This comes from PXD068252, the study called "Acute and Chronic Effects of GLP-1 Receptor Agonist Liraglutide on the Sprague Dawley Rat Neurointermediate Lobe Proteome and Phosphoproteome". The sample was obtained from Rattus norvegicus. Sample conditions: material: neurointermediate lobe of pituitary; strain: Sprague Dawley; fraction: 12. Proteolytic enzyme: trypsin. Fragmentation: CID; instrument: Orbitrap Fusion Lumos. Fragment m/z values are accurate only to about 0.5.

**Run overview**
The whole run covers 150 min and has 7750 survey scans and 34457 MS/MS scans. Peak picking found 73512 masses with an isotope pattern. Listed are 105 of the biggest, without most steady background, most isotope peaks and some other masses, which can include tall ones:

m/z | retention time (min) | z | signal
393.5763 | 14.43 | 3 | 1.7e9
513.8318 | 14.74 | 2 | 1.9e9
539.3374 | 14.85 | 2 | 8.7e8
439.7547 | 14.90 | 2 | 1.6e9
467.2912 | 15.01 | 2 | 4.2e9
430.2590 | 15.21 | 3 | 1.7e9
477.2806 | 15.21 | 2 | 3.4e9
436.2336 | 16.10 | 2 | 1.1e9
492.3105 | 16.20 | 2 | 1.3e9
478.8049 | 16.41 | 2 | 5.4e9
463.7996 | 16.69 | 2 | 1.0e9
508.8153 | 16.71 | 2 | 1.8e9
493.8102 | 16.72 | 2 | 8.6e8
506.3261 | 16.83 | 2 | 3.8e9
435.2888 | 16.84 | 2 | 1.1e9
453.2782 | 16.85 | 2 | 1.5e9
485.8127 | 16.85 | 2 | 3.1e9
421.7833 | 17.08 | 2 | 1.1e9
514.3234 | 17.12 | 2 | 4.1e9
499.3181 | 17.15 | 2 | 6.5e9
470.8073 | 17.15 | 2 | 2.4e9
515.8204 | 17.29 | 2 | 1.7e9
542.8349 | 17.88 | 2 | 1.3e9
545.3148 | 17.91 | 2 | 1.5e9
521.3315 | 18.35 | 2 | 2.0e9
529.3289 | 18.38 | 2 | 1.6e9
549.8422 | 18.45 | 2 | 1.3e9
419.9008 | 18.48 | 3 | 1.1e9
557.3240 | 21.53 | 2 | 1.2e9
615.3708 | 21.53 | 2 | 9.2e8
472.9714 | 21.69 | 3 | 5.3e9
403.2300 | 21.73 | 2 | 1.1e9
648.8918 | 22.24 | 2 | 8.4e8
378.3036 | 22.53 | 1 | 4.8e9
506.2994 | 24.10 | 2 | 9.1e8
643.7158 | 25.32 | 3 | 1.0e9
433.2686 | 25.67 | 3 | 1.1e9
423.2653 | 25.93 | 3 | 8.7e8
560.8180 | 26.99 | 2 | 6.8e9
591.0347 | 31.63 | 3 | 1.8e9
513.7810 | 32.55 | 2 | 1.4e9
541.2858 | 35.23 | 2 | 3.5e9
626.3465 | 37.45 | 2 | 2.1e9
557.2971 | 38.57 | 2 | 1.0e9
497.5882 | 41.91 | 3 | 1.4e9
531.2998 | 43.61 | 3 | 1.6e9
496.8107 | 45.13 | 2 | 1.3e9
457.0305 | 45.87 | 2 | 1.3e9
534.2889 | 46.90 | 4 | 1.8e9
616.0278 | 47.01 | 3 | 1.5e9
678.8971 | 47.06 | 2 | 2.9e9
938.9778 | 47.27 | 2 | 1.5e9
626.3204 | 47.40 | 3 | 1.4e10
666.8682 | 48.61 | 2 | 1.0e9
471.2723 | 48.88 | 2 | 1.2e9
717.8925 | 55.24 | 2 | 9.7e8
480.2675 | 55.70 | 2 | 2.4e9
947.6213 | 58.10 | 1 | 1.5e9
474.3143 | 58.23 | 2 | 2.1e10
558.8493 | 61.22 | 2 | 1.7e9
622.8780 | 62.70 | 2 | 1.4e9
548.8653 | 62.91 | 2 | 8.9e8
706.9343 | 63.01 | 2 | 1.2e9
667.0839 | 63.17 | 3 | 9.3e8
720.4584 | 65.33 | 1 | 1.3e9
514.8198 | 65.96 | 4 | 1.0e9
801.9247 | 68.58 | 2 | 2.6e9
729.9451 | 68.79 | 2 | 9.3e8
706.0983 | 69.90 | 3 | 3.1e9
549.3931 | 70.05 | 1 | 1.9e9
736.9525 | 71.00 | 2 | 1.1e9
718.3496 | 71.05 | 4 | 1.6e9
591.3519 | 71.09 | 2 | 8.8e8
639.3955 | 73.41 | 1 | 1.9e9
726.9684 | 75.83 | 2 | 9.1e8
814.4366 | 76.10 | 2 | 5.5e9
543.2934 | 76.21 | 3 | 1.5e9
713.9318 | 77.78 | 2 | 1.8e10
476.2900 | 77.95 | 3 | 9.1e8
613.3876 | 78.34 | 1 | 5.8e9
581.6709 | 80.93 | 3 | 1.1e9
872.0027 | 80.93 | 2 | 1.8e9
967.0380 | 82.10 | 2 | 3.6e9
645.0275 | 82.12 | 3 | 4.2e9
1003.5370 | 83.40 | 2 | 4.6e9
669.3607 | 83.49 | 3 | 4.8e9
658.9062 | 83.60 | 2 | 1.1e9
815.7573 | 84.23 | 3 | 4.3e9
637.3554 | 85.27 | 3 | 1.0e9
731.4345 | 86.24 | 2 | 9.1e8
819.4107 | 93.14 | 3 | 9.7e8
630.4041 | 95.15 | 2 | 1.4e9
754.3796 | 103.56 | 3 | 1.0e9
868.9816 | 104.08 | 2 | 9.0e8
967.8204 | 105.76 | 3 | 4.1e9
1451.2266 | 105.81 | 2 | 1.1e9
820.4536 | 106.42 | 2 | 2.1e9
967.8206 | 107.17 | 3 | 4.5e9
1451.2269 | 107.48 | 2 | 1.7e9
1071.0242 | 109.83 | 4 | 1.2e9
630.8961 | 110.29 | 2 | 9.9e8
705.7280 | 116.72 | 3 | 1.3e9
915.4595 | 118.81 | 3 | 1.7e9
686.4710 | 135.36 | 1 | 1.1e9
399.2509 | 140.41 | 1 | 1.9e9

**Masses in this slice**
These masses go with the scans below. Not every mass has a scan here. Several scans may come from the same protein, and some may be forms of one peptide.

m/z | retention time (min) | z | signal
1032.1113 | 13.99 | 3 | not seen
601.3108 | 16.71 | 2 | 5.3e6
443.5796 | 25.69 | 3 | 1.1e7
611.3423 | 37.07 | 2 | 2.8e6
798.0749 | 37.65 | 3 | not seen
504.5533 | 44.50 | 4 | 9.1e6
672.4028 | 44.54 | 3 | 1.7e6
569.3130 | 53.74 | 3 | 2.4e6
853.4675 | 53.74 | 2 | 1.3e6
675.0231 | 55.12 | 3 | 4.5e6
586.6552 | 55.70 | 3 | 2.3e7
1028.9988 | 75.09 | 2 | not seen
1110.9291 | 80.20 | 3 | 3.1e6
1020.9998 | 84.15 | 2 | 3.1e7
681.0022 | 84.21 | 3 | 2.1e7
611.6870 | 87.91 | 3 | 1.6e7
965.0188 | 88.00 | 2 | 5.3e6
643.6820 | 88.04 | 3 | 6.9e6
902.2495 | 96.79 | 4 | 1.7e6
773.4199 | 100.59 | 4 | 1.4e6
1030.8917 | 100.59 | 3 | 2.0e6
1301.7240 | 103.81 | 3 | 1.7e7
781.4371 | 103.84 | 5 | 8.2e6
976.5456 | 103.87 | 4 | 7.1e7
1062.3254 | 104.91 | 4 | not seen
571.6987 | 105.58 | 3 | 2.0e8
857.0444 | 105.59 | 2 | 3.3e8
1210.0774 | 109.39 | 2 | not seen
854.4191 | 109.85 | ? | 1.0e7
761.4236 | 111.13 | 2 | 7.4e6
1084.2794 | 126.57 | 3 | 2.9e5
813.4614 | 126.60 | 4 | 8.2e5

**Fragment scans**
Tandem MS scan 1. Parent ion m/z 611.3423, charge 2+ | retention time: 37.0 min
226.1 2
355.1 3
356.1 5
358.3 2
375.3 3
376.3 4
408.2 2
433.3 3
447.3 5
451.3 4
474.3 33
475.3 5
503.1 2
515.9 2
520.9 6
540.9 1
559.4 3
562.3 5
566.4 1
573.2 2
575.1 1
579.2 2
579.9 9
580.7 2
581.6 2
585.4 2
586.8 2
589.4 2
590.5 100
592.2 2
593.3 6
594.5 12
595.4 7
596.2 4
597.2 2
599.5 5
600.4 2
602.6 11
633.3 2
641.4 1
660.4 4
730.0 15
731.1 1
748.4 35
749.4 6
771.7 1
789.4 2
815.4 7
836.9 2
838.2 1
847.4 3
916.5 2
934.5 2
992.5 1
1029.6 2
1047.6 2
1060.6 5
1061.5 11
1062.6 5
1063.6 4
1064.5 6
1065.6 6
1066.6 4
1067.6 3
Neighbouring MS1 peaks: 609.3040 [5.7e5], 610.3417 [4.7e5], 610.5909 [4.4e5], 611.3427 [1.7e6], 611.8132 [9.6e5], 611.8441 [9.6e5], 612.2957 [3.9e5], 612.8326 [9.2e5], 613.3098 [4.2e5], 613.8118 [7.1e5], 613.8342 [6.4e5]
Candidate: (tmtpro)-QEADVSIR
Confidence: high, 99%
Alternatives: none found
Fragment assignments: 375.3 y3, 433.3 b1, 474.3 y4, 475.3 y4 13C, 562.3 b2, 589.4 y5, 602.6 precursor-H2O^2+, 660.4 y6, 748.4 b4, 749.4 b4 13C, 847.4 b5, 934.5 b6

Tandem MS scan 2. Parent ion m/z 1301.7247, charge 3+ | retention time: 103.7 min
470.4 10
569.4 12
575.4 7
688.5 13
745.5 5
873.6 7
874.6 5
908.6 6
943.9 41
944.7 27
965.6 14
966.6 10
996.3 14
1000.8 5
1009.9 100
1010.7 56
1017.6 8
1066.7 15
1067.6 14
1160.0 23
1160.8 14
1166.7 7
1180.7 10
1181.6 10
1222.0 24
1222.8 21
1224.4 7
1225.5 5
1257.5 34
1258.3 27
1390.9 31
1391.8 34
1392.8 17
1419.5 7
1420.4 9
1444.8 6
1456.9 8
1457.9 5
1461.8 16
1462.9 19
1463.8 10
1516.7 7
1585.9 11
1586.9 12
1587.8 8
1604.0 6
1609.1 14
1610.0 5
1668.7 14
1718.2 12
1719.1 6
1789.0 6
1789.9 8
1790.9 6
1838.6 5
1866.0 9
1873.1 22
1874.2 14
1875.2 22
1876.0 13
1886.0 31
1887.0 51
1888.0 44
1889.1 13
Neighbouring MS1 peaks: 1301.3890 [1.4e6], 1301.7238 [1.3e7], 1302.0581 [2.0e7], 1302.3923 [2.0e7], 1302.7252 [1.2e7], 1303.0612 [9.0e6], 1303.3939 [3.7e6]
Candidate: (tmtpro)-GVNIGGAGSYIYEK(tmtpro)PPTEAPQVTGPIEVPVVR
Confidence: high, 99%
Alternatives: none found
Fragment assignments: 470.4 y4, 569.4 y5, 575.4 b3, 688.5 b4, 745.5 b5, 873.6 b7, 874.6 b7 13C, 908.6 y8, 943.9 y18^2+, 965.6 y9, 966.6 y9 13C, 1009.9 b14^2+, 1017.6 b9, 1066.7 y10, 1160.0 y19^2+, 1180.7 b10, 1181.6 y31^3+, 1222.0 b18^2+, 1224.4 y20^2+, 1257.5 b19^2+, 1390.9 y13, 1419.5 b22^2+, 1444.8 y14-NH3, 1456.9 b12, 1457.9 b12 13C, 1461.8 y14, 1585.9 b13, 1586.9 b13 13C, 1789.0 y17, 1886.0 y18

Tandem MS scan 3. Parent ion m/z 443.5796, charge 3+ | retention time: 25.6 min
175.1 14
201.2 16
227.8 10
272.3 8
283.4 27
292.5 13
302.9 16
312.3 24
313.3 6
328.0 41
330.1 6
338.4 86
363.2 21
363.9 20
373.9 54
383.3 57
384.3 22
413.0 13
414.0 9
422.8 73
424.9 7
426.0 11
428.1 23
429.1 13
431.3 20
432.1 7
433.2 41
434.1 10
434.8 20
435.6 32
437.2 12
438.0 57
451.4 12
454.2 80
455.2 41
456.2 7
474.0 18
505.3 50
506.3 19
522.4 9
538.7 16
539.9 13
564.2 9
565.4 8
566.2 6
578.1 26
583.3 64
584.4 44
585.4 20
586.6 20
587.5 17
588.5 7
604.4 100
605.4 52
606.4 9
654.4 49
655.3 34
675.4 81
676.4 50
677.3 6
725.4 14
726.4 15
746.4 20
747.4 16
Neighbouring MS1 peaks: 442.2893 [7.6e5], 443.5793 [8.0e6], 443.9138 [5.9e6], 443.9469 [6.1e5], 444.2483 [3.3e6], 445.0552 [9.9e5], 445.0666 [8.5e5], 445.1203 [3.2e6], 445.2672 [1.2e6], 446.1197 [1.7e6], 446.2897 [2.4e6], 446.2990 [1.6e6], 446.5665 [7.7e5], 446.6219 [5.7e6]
Candidate: (tmtpro)-AEVAAEAAHR
Confidence: high, 99%
Alternatives: none found
Fragment assignments: 175.1 y1, 227.8 y4^2+, 312.3 y2, 328.0 y6^2+, 363.2 y7^2+, 373.9 b5^2+, 383.3 y3, 413.0 y8^2+, 438.0 precursor-H2O^3+, 454.2 y4, 474.0 b7^2+, 505.3 b2, 506.3 b2 13C, 578.1 b9^2+, 583.3 y5, 604.4 b3, 605.4 b3 13C, 654.4 y6, 675.4 b4, 725.4 y7, 746.4 b5

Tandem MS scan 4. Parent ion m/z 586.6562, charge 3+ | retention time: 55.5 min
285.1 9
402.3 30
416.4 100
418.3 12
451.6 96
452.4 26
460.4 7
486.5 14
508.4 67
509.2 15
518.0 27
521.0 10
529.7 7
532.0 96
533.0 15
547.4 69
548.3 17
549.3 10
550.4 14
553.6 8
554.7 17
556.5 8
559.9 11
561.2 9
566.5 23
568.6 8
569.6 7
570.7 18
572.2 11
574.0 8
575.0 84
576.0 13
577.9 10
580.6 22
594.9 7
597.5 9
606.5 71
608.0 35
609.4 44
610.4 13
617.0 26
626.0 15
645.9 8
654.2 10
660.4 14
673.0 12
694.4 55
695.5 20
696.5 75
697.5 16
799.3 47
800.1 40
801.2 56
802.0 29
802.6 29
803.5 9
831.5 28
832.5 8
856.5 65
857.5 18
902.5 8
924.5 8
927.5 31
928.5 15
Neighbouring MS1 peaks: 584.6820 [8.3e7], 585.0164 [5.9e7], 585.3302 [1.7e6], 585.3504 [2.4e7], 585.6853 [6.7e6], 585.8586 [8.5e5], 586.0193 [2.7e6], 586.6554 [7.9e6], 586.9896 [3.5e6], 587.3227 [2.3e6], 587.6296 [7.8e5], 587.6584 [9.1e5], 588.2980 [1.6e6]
Candidate: (tmtpro)-LEFHAC(cam)STGK(tmtpro)
Confidence: high, 99%
Alternatives: none found
Fragment assignments: 416.4 b4^2+, 418.3 b1, 451.6 b5^2+, 508.4 y2, 509.2 y2 13C, 532.0 b6^2+, 547.4 b2, 548.3 b2 13C, 566.5 b7-H2O^2+, 606.5 y8^2+, 609.4 y3, 610.4 y3 13C, 617.0 b8-H2O^2+, 626.0 b8^2+, 694.4 b3, 695.5 b3 13C, 696.5 y4, 697.5 y4 13C, 831.5 b4, 832.5 b4 13C, 856.5 y5, 857.5 y5 13C, 902.5 b5, 927.5 y6, 928.5 y6 13C

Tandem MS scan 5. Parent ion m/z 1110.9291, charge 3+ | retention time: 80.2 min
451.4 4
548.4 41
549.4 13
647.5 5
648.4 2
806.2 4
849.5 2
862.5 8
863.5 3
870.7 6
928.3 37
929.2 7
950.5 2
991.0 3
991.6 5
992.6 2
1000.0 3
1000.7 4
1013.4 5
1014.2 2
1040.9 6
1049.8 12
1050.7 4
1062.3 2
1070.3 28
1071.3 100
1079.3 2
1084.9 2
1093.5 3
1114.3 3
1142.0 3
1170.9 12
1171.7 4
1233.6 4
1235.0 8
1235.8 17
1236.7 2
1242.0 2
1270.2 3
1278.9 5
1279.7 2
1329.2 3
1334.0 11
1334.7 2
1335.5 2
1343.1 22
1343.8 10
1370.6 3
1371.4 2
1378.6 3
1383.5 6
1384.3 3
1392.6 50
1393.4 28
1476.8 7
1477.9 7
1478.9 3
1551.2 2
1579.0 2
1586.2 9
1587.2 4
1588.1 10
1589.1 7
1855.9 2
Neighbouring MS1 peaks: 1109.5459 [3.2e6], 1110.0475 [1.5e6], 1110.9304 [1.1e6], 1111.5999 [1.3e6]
Candidate: (tmtpro)-ASEQETVK(tmtpro)EEDGSVELESQVPK(tmtpro)
Confidence: high, 99%
Alternatives: none found
Fragment assignments: 451.4 y1, 548.4 y2, 549.4 y2 13C, 647.5 y3, 648.4 y3 13C, 806.2 b9^2+, 849.5 b5, 862.5 y5, 863.5 y5 13C, 870.7 b10^2+, 928.3 b11^2+, 950.5 b6, 991.6 y6, 992.6 y6 13C, 1000.0 b13^2+, 1049.8 b14^2+, 1114.3 b15^2+, 1170.9 b16^2+, 1235.0 b17^2+, 1278.9 b18^2+, 1334.0 b19-H2O^2+ or b19-NH3^2+, 1343.1 b19^2+, 1392.6 b20^2+, 1476.8 y11, 1477.9 y11 13C

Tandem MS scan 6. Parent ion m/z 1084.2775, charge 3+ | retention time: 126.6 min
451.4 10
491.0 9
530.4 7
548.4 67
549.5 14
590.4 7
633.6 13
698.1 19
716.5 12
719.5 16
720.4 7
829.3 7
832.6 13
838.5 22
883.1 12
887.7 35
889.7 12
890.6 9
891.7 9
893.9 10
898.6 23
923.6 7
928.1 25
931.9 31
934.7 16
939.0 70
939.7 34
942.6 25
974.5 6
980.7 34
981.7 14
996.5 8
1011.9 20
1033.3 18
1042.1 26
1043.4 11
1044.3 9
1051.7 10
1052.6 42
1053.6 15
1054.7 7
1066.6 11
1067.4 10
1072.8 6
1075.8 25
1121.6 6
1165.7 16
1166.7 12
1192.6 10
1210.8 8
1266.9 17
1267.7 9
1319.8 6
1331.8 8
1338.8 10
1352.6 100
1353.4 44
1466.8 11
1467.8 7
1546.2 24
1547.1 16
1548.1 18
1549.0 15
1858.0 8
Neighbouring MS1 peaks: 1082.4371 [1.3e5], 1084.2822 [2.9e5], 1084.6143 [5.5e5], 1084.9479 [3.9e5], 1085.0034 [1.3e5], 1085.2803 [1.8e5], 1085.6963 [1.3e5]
Candidate: (tmtpro)-TAIELGYLTAEQFDEWVK(tmtpro)PK(tmtpro)
Confidence: high, 99%
Alternatives: none found
Fragment assignments: 451.4 y1, 491.0 y3^2+, 530.4 y2-H2O, 548.4 y2, 549.5 y2 13C, 590.4 b3, 633.6 y5^2+, 698.1 y6^2+, 719.5 b4, 720.4 b4 13C, 829.3 y8^2+, 832.6 b5, 889.7 b6, 980.7 y3, 981.7 y3 13C, 1052.6 b7, 1053.6 b7 13C, 1165.7 b8, 1166.7 b8 13C, 1266.9 y16^2+ or b9, 1319.8 b10-H2O, 1352.6 b18^2+, 1466.8 b11, 1467.8 b11 13C

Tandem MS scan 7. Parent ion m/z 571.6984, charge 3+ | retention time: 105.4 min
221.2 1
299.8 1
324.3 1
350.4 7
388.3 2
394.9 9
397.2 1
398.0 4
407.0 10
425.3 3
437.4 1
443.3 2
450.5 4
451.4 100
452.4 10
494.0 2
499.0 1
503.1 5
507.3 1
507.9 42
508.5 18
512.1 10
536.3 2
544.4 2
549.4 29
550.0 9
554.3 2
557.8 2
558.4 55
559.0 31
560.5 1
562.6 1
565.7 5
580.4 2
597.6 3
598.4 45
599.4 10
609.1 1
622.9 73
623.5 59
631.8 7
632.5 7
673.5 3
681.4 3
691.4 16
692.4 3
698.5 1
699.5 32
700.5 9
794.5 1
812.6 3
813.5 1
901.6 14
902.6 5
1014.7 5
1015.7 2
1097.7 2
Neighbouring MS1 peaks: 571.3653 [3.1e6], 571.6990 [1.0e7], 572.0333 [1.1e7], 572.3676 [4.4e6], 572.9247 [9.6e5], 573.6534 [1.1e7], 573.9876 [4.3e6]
Candidate: (tmtpro)-VSSLPIITFK(tmtpro)
Confidence: high, 99%
Alternatives: none found
Fragment assignments: 350.4 y3^2+, 394.9 b5^2+, 407.0 y4^2+, 451.4 y1 or b6^2+, 507.9 b7^2+, 512.1 y6^2+, 549.4 b8-H2O^2+, 558.4 b8^2+, 565.7 precursor-H2O^3+, 598.4 y2, 599.4 y2 13C, 622.9 b9-H2O^2+, 673.5 b4-H2O, 681.4 y3-H2O, 691.4 b4, 692.4 b4 13C, 699.5 y3, 700.5 y3 13C, 812.6 y4, 813.5 y4 13C, 901.6 b6, 902.6 b6 13C, 1014.7 b7, 1015.7 b7 13C

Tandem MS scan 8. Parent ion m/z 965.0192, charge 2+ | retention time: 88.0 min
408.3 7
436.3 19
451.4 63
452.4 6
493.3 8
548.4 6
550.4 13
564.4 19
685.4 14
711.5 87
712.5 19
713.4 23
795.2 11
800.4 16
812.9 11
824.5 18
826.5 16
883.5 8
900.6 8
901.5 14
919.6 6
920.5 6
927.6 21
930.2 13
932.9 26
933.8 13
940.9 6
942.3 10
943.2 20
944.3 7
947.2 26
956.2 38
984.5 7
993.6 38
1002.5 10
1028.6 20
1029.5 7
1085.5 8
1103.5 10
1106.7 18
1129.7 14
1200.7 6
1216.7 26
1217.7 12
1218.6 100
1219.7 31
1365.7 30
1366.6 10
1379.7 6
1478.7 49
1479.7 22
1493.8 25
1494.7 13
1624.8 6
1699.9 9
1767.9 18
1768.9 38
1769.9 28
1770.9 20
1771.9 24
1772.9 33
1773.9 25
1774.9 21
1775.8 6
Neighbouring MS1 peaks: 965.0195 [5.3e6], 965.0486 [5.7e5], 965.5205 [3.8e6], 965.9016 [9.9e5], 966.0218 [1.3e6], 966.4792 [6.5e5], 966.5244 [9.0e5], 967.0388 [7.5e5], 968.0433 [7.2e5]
Candidate: (tmtpro)-MGGYSTTTDFIK(tmtpro)
Confidence: high, 99%
Alternatives: none found
Fragment assignments: 408.3 a1, 436.3 b1, 451.4 y1, 452.4 y1 13C, 493.3 b2, 550.4 b3, 564.4 y2, 685.4 a4, 711.5 y3, 712.5 y3 13C, 713.4 b4, 800.4 b5, 826.5 y4, 883.5 b6-H2O, 901.5 b6, 927.6 y5, 956.2 precursor-H2O^2+, 984.5 b7-H2O, 1002.5 b7, 1028.6 y6, 1029.5 y6 13C, 1085.5 b8-H2O, 1103.5 b8, 1129.7 y7, 1200.7 b9-H2O, 1216.7 y8, 1217.7 y8 13C, 1218.6 b9, 1219.7 b9 13C, 1365.7 b10, 1366.6 b10 13C, 1379.7 y9, 1478.7 b11, 1479.7 b11 13C, 1493.8 y11, 1494.7 y11 13C

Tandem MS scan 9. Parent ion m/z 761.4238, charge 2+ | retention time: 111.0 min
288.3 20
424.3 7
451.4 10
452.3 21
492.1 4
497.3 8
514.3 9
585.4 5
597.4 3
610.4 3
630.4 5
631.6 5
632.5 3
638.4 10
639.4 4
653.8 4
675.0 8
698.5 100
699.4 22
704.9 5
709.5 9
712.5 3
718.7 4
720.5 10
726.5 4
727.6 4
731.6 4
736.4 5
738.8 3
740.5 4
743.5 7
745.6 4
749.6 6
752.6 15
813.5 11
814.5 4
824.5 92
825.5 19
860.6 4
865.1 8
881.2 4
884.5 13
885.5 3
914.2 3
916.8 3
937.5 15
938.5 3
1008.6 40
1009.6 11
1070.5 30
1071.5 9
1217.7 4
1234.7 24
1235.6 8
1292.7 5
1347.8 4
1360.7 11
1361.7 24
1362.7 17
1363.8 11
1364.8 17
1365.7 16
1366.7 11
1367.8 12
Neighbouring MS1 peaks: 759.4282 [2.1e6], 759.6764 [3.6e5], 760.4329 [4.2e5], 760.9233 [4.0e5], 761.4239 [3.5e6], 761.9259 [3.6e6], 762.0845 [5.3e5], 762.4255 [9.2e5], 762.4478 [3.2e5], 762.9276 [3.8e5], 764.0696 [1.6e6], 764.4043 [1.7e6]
Candidate: (tmtpro)-FWADLAPELR
Confidence: high, 99%
Alternatives: none found
Fragment assignments: 288.3 y2, 424.3 a1, 452.3 b1, 497.3 y4-NH3, 514.3 y4, 585.4 y5, 610.4 a2, 638.4 b2, 639.4 b2 13C, 698.5 y6, 699.4 y6 13C, 709.5 b3, 752.6 precursor-H2O^2+, 813.5 y7, 814.5 y7 13C, 824.5 b4, 825.5 b4 13C, 884.5 y8, 885.5 y8 13C, 937.5 b5, 938.5 b5 13C, 1008.6 b6, 1009.6 b6 13C, 1070.5 y9, 1071.5 y9 13C, 1217.7 b8-NH3, 1234.7 b8, 1235.6 b8 13C, 1347.8 b9

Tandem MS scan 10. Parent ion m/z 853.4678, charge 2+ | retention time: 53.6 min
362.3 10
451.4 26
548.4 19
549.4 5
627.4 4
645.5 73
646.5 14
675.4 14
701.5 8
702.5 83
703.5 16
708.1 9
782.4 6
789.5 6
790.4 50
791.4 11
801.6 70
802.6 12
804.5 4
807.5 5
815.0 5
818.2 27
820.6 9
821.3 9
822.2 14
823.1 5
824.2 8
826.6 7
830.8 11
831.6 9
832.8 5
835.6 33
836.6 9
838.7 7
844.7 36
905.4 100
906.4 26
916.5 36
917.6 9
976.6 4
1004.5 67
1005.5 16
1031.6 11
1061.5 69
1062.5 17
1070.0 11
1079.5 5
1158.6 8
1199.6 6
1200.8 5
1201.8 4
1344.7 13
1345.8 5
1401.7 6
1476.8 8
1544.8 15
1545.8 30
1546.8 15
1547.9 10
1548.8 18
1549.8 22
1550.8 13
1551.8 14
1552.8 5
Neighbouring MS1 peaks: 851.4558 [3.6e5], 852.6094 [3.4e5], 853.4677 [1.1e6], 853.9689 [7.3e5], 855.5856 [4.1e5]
Candidate: (tmtpro)-GPSEDDVGPPK(tmtpro)
Confidence: high, 99%
Alternatives: none found
Fragment assignments: 362.3 b1, 451.4 y1, 548.4 y2, 549.4 y2 13C, 627.4 y3-H2O, 645.5 y3, 646.5 y3 13C, 675.4 b4, 702.5 y4, 703.5 y4 13C, 790.4 b5, 791.4 b5 13C, 801.6 y5, 802.6 y5 13C, 844.7 precursor-H2O^2+, 905.4 b6, 906.4 b6 13C, 916.5 y6, 917.6 y6 13C, 976.6 a7, 1004.5 b7, 1005.5 b7 13C, 1031.6 y7, 1061.5 b8, 1062.5 b8 13C, 1158.6 b9, 1344.7 y10, 1345.8 y10 13C

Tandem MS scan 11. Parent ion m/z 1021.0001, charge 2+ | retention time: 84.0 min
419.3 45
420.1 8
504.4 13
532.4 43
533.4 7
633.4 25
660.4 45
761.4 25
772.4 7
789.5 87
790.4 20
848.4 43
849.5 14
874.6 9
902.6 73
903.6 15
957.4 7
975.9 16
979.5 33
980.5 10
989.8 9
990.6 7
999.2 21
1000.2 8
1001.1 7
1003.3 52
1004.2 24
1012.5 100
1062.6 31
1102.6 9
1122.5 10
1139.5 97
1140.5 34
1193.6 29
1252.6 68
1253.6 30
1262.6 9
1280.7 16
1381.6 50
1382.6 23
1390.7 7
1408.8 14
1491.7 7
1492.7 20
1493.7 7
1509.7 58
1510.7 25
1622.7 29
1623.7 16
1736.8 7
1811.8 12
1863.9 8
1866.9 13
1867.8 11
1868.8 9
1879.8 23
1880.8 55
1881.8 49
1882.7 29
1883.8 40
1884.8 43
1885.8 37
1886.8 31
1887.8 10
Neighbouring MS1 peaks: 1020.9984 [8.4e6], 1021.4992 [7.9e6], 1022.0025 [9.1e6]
Candidate: (tmtpro)-NIQEIC(cam)MSQTGWNR
Confidence: high, 99%
Alternatives: none found
Fragment assignments: 419.3 b1, 420.1 b1 13C, 504.4 a2, 532.4 b2 or y4, 633.4 y5, 660.4 b3, 761.4 y6, 772.4 b4-NH3, 789.5 b4, 790.4 b4 13C, 848.4 y7, 849.5 y7 13C, 874.6 a5, 902.6 b5, 903.6 b5 13C, 979.5 y8, 980.5 y8 13C, 1062.6 b6, 1122.5 y9-NH3, 1139.5 y9, 1140.5 y9 13C, 1193.6 b7, 1252.6 y10, 1253.6 y10 13C, 1262.6 b8-H2O, 1280.7 b8, 1381.6 y11, 1382.6 y11 13C, 1390.7 b9-H2O, 1408.8 b9, 1492.7 b10-NH3 or y12-NH3, 1509.7 y12, 1510.7 y12 13C, 1622.7 y13, 1623.7 y13 13C, 1866.9 b13, 1867.8 b13 13C

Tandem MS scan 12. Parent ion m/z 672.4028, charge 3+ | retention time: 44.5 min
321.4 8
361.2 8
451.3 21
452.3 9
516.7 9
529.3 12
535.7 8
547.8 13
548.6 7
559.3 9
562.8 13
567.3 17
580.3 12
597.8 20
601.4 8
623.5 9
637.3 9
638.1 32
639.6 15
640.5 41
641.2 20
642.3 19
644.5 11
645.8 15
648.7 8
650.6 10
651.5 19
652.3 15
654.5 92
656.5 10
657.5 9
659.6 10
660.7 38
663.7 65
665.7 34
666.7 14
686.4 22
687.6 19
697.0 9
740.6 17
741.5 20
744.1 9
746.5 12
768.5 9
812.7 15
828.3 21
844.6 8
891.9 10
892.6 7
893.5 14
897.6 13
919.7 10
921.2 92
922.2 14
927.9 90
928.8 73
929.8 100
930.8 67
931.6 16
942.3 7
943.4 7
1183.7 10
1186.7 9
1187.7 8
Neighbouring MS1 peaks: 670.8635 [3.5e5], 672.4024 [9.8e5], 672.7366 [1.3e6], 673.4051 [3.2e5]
Candidate: (tmtpro)-SHLVGVK(tmtpro)PVEADR
Confidence: high, 99%
Alternatives: none found
Fragment assignments: 361.2 y3, 529.3 b2, 638.1 y9^2+, 656.5 b7-H2O^2+, 665.7 b7^2+, 686.4 y6, 741.5 b4, 744.1 y11^2+, 812.7 y12^2+, 828.3 b10^2+, 897.6 b6, 921.2 b12^2+

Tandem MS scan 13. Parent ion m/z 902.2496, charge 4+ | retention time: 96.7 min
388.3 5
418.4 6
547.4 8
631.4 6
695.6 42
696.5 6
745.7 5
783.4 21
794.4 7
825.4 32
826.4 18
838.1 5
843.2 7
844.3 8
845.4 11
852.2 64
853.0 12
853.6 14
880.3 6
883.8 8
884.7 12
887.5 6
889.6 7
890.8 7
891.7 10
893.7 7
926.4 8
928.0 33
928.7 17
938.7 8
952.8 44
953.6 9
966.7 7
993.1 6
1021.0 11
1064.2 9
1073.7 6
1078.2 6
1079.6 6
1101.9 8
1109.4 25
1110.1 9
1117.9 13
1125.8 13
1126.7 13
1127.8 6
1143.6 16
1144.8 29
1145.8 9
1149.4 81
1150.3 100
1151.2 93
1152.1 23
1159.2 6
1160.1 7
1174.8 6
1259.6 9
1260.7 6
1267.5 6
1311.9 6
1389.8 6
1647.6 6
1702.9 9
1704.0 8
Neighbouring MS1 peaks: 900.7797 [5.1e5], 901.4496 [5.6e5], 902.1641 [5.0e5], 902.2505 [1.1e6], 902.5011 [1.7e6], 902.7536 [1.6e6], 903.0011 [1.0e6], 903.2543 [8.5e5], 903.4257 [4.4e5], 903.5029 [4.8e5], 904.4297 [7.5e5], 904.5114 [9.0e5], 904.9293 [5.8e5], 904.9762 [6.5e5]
Candidate: (tmtpro)-IEYDTFGELK(tmtpro)VPTDK(tmtpro)YYGAQTVR
Confidence: high, 99%
Alternatives: none found
Fragment assignments: 418.4 b1, 547.4 b2, 631.4 y6, 695.6 y9^2+, 745.7 y14^3+, 783.4 y15^3+, 794.4 y7, 825.4 b4, 826.4 b4 13C, 845.4 y17^3+, 852.2 y12^2+, 926.4 b5, 928.0 y19^3+, 952.8 b11^2+, 1021.0 y21^3+, 1073.7 b6, 1109.4 b14^2+, 1117.9 y14^2+, 1144.8 b22^3+, 1259.6 b8, 1260.7 b8 13C, 1267.5 y17^2+, 1389.8 y9, 1702.9 y12, 1704.0 y12 13C

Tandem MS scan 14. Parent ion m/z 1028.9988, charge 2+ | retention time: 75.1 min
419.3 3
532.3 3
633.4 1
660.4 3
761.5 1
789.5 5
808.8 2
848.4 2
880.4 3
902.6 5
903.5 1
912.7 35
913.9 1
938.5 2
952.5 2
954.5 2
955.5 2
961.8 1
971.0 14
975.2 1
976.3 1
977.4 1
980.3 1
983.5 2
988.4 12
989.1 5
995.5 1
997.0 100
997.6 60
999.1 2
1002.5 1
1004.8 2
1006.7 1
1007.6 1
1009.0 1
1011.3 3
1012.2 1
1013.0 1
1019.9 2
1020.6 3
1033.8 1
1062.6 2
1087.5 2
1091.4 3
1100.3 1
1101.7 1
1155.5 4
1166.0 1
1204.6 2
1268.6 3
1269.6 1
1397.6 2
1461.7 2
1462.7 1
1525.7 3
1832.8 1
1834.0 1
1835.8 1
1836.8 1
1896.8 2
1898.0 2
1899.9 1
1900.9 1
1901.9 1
Relative to scan 11, the neutral mass is about 16.00 Da heavier. Shared peaks include scan 11's b1, b3, b4 and b5. Moved by the same mass: scan 11's y9 to 1155.5, y10 to 1268.6.
Candidate: (tmtpro)-NIQEIC(cam)M(ox)SQTGWNR
Confidence: fairly high, 90%
Alternatives: none found
Fragment assignments: 419.3 b1, 660.4 b3, 789.5 b4, 902.6 b5, 903.5 b5 13C, 1019.9 precursor-H2O^2+, 1155.5 y9, 1268.6 y10, 1269.6 y10 13C

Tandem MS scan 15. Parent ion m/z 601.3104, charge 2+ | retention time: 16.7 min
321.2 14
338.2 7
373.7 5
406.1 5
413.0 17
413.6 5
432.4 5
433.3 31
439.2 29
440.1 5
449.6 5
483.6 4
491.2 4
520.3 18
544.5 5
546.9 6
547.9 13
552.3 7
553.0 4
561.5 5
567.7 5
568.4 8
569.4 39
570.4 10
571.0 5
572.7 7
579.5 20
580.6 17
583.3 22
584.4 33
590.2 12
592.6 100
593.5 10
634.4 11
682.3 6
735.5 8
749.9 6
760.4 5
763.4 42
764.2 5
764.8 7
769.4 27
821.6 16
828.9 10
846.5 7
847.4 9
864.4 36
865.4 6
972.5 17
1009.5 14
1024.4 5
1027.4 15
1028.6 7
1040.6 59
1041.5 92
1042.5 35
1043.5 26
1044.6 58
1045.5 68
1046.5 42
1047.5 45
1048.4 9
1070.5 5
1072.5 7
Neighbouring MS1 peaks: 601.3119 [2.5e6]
Candidate: (tmtpro)-QSNETYR
Confidence: high, 99%
Alternatives: none found
Fragment assignments: 321.2 y2-NH3, 338.2 y2, 433.3 b1, 439.2 y3, 440.1 y3 13C, 520.3 b2, 592.6 precursor-H2O^2+, 634.4 b3, 682.3 y5, 763.4 b4, 764.2 b4 13C, 769.4 y6, 846.5 b5-H2O, 847.4 b5-NH3, 864.4 b5, 865.4 b5 13C, 1009.5 b6-H2O, 1027.4 b6, 1028.6 b6 13C

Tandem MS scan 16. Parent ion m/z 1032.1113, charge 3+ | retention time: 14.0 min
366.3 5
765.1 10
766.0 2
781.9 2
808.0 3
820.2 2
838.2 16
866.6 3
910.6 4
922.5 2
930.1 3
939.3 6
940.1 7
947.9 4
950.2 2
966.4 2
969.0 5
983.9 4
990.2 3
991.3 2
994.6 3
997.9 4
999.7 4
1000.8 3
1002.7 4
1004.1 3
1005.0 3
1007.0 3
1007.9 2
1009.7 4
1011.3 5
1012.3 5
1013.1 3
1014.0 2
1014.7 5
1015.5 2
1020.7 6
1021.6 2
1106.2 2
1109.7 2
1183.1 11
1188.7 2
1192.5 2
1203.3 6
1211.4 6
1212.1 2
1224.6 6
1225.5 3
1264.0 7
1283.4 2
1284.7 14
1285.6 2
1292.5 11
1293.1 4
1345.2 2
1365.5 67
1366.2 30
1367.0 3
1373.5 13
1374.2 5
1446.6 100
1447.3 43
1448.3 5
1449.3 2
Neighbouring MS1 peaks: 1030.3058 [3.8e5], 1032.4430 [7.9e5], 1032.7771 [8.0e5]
Candidate: no peptide assigned

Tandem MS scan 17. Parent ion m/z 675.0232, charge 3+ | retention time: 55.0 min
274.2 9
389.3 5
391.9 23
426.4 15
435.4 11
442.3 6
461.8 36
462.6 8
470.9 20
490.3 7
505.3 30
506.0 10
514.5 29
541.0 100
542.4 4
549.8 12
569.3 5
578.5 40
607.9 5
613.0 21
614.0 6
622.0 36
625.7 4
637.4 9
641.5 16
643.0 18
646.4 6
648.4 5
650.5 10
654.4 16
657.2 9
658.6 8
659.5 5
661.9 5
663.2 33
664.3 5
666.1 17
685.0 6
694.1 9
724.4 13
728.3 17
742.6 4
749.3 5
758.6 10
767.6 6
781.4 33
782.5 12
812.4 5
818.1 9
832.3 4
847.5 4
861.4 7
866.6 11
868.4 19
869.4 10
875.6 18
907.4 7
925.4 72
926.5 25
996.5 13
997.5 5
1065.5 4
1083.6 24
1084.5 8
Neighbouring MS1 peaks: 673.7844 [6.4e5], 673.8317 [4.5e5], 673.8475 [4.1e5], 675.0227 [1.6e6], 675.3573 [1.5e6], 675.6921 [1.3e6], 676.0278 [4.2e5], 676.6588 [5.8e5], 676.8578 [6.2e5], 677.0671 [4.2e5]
Candidate: (tmtpro)-HVLQSASAGSGSFTDVR
Confidence: high, 99%
Alternatives: none found
Fragment assignments: 274.2 y2, 389.3 y3, 391.9 b4^2+, 442.3 b1, 470.9 b6^2+, 490.3 y4, 514.5 b7^2+, 541.0 b8-H2O^2+, 542.4 y11^2+, 549.8 b8^2+, 578.5 b9^2+, 613.0 b10-H2O^2+ or y13-NH3^2+, 622.0 b10^2+, 637.4 y5, 641.5 b11-H2O^2+, 650.5 b11^2+, 654.4 b3, 694.1 b12^2+, 724.4 y6, 758.6 b13-H2O^2+, 767.6 b13^2+, 781.4 y7, 818.1 b14^2+, 866.6 b15-H2O^2+, 868.4 y8, 869.4 y8 13C, 875.6 b15^2+, 907.4 y9-H2O, 925.4 y9, 926.5 y9 13C, 996.5 y10, 997.5 y10 13C, 1065.5 y11-H2O, 1083.6 y11, 1084.5 y11 13C

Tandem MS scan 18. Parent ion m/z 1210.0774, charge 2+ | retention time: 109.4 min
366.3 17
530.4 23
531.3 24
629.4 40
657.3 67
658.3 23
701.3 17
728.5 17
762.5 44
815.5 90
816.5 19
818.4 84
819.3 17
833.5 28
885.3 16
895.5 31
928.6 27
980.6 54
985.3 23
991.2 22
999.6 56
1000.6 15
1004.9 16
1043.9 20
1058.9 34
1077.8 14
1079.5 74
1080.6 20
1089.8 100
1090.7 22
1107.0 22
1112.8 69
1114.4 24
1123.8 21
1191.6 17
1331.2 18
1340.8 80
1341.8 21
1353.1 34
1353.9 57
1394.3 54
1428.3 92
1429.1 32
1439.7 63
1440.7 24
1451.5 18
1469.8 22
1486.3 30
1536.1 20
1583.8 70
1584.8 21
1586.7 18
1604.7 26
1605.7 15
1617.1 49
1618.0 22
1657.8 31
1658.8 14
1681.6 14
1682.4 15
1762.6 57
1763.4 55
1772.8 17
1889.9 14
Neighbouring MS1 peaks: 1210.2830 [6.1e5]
Candidate: (ac)-MNSSSSTVNEEPDALSVVNQLR
Confidence: high, 98%
Alternatives: none found
Fragment assignments: 530.4 y4, 531.3 b5-H2O, 629.4 y5, 728.5 y6, 815.5 y7, 816.5 y7 13C, 818.4 b8-H2O, 928.6 y8, 999.6 y9, 1000.6 y9 13C, 1079.5 b10, 1080.6 b10 13C, 1123.8 y21^2+, 1340.8 y12, 1341.8 y12 13C, 1469.8 y13, 1583.8 y14, 1584.8 y14 13C, 1586.7 b15-H2O, 1604.7 b15, 1605.7 b15 13C, 1772.8 b17-H2O, 1889.9 b18

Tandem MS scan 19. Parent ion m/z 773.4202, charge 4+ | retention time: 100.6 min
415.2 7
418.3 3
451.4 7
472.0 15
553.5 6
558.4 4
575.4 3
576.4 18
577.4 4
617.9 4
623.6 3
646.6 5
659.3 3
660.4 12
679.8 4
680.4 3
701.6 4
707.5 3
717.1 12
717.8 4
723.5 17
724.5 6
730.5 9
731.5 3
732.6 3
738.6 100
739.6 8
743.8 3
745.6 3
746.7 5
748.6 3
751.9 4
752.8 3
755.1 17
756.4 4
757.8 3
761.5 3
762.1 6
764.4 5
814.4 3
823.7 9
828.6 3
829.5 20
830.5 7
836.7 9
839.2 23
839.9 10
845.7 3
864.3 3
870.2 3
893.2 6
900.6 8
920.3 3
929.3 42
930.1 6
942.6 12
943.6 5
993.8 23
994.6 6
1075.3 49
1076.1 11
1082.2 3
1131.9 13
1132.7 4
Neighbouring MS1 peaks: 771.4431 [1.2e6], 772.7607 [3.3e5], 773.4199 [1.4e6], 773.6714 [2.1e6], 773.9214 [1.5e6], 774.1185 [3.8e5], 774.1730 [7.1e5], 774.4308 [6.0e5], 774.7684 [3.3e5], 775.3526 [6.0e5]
Candidate: (tmtpro)-GLTPGVIYEGQLISIQQYGHQEVTR
Confidence: fairly high, 90%
Alternatives: none found
Fragment assignments: 472.0 b7^2+, 576.4 b3, 577.4 b3 13C, 717.1 y18^3+, 723.5 y12^2+, 730.5 b5, 731.5 b5 13C, 755.1 y19^3+, 823.7 b13^2+, 829.5 b6, 830.5 b6 13C, 836.7 y14^2+, 839.2 y22^3+, 900.6 y15^2+, 929.3 y16^2+, 942.6 b7, 943.6 b7 13C, 993.8 y17^2+, 1075.3 y18^2+, 1131.9 y19^2+

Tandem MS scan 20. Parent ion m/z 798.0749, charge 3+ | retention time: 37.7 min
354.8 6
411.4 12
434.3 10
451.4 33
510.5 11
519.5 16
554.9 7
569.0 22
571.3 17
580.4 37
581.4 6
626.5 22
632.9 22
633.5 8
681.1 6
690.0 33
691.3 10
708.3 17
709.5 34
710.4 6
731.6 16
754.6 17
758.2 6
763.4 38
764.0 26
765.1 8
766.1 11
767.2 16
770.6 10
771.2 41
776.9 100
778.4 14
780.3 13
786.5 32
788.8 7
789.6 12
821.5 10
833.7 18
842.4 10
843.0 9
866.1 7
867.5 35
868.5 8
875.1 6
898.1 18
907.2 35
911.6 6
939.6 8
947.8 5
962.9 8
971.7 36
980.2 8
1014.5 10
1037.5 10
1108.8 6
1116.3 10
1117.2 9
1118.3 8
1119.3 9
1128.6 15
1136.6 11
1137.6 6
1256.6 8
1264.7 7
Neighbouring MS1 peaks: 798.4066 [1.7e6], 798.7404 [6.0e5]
Candidate: (tmtpro)-EHHLSEVQNM(ox)ASEEK(tmtpro)
Confidence: high, 99%
Alternatives: none found
Fragment assignments: 354.8 b3^2+, 411.4 b4^2+, 451.4 y1, 519.5 b6^2+, 569.0 b7^2+, 571.3 b2, 580.4 y2, 581.4 y2 13C, 632.9 b8^2+, 681.1 b9-H2O^2+, 690.0 b9^2+, 708.3 b3, 709.5 y3, 710.4 y3 13C, 754.6 b10-H2O^2+, 763.4 b10^2+, 786.5 y11^2+, 821.5 b4, 842.4 b12^2+, 843.0 y12^2+, 867.5 y5, 868.5 y5 13C, 898.1 b13-H2O^2+, 907.2 b13^2+, 911.6 y13^2+, 971.7 b14^2+, 980.2 y14^2+, 1014.5 y6, 1037.5 b6, 1128.6 y7, 1136.6 b7, 1137.6 b7 13C, 1256.6 y8, 1264.7 b8

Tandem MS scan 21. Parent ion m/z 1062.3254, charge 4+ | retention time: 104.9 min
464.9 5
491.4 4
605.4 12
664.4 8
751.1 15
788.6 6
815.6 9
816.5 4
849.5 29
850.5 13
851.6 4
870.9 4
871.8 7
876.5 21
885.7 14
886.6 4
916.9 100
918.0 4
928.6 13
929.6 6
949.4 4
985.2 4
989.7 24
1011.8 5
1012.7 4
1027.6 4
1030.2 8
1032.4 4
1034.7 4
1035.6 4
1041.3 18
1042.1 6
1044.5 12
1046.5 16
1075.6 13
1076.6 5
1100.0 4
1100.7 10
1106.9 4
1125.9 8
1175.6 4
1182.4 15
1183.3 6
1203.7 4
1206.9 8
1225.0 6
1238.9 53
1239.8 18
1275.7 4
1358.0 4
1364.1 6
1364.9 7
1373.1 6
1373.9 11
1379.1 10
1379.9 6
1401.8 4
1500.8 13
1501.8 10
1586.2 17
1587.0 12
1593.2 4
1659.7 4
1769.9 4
Candidate: (tmtpro)-ADNPLLM(ox)PSTEPLVHSVQLLPTAPQTLPDGQPAHLAR as its M+1 isotope
Confidence: fairly high, 95%
Alternatives: none found
Fragment assignments: 491.4 b2, 605.4 b3, 664.4 y6, 751.1 y14^2+, 815.6 b5, 816.5 b5 13C, 849.5 y8, 850.5 y8 13C, 885.7 y17^2+, 928.6 b6, 929.6 b6 13C, 989.7 y19-H2O^2+, 1075.6 b7, 1076.6 b7 13C, 1125.9 b18^2+, 1182.4 b19^2+, 1238.9 b20^2+, 1275.7 y12, 1379.1 y26^2+, 1500.8 y14, 1501.8 y14 13C, 1586.2 y30^2+, 1593.2 b27^2+, 1769.9 y17

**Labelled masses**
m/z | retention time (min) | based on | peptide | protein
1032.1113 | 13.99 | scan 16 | unknown | -
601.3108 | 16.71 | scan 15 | (tmtpro)-QSNETYR | Rbm6
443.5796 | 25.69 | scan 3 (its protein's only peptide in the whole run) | (tmtpro)-AEVAAEAAHR | Uba7 (rests on one peptide)
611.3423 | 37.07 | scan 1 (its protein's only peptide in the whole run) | (tmtpro)-QEADVSIR | Nbn (rests on one peptide)
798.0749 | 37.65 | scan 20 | (tmtpro)-EHHLSEVQNM(ox)ASEEK(tmtpro) | Idh3B
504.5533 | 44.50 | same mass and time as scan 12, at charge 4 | (tmtpro)-SHLVGVK(tmtpro)PVEADR | Sec16a
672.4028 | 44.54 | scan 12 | (tmtpro)-SHLVGVK(tmtpro)PVEADR | Sec16a
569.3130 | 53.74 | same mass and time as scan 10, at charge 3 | (tmtpro)-GPSEDDVGPPK(tmtpro) | Ddx21
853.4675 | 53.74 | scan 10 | (tmtpro)-GPSEDDVGPPK(tmtpro) | Ddx21
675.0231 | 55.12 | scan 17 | (tmtpro)-HVLQSASAGSGSFTDVR | Fn1
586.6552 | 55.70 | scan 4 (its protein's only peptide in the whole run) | (tmtpro)-LEFHAC(cam)STGK(tmtpro) | Spock1 (rests on one peptide)
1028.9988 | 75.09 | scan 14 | (tmtpro)-NIQEIC(cam)M(ox)SQTGWNR | G6pdx
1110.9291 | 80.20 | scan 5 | (tmtpro)-ASEQETVK(tmtpro)EEDGSVELESQVPK(tmtpro) | Ark2n
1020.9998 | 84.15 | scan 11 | (tmtpro)-NIQEIC(cam)MSQTGWNR | G6pdx
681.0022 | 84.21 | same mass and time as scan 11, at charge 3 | (tmtpro)-NIQEIC(cam)MSQTGWNR | G6pdx
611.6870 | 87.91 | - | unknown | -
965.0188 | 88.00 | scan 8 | (tmtpro)-MGGYSTTTDFIK(tmtpro) | Idh3B
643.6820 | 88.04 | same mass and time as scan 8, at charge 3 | (tmtpro)-MGGYSTTTDFIK(tmtpro) | Idh3B
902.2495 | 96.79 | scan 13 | (tmtpro)-IEYDTFGELK(tmtpro)VPTDK(tmtpro)YYGAQTVR | Fh
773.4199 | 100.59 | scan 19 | (tmtpro)-GLTPGVIYEGQLISIQQYGHQEVTR | Fn1
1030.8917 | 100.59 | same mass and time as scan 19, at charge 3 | (tmtpro)-GLTPGVIYEGQLISIQQYGHQEVTR | Fn1
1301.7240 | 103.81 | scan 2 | (tmtpro)-GVNIGGAGSYIYEK(tmtpro)PPTEAPQVTGPIEVPVVR | Crip2
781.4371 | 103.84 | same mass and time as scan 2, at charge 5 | (tmtpro)-GVNIGGAGSYIYEK(tmtpro)PPTEAPQVTGPIEVPVVR | Crip2
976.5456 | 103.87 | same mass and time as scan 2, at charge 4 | (tmtpro)-GVNIGGAGSYIYEK(tmtpro)PPTEAPQVTGPIEVPVVR | Crip2
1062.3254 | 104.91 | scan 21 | (tmtpro)-ADNPLLM(ox)PSTEPLVHSVQLLPTAPQTLPDGQPAHLAR as its M+1 isotope | Sec16a
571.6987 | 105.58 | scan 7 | (tmtpro)-VSSLPIITFK(tmtpro) | Ctsd
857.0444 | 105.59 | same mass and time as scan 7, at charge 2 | (tmtpro)-VSSLPIITFK(tmtpro) | Ctsd
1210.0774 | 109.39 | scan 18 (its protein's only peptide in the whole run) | (ac)-MNSSSSTVNEEPDALSVVNQLR | Armc1 (rests on one peptide)
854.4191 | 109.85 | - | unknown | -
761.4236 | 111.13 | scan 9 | (tmtpro)-FWADLAPELR | Uap1l1
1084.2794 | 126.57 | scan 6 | (tmtpro)-TAIELGYLTAEQFDEWVK(tmtpro)PK(tmtpro) | Fh
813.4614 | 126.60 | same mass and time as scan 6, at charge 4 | (tmtpro)-TAIELGYLTAEQFDEWVK(tmtpro)PK(tmtpro) | Fh

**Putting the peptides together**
- Scans 6 and 13: 2 peptides of Fumarate hydratase, mitochondrial (Fh, P14408). These scans cover residues 49-71 and 482-501 of its 507 residues.
- Scans 8 and 20: 2 peptides of Isocitrate dehydrogenase [NAD] subunit beta, mitochondrial (Idh3B, Q68FX0). These scans cover residues 82-96 and 363-374 of its 385 residues.
- Scans 12 and 21: 2 peptides of Protein transport protein sec16 (Sec16a, A0A8I5ZTA3). These scans cover residues 630-642 and 1931-1967 of its 2366 residues.
- Scans 17 and 19: 2 peptides of Fibronectin (Fn1, P04937). These scans cover residues 274-290 and 670-694 of its 2477 residues.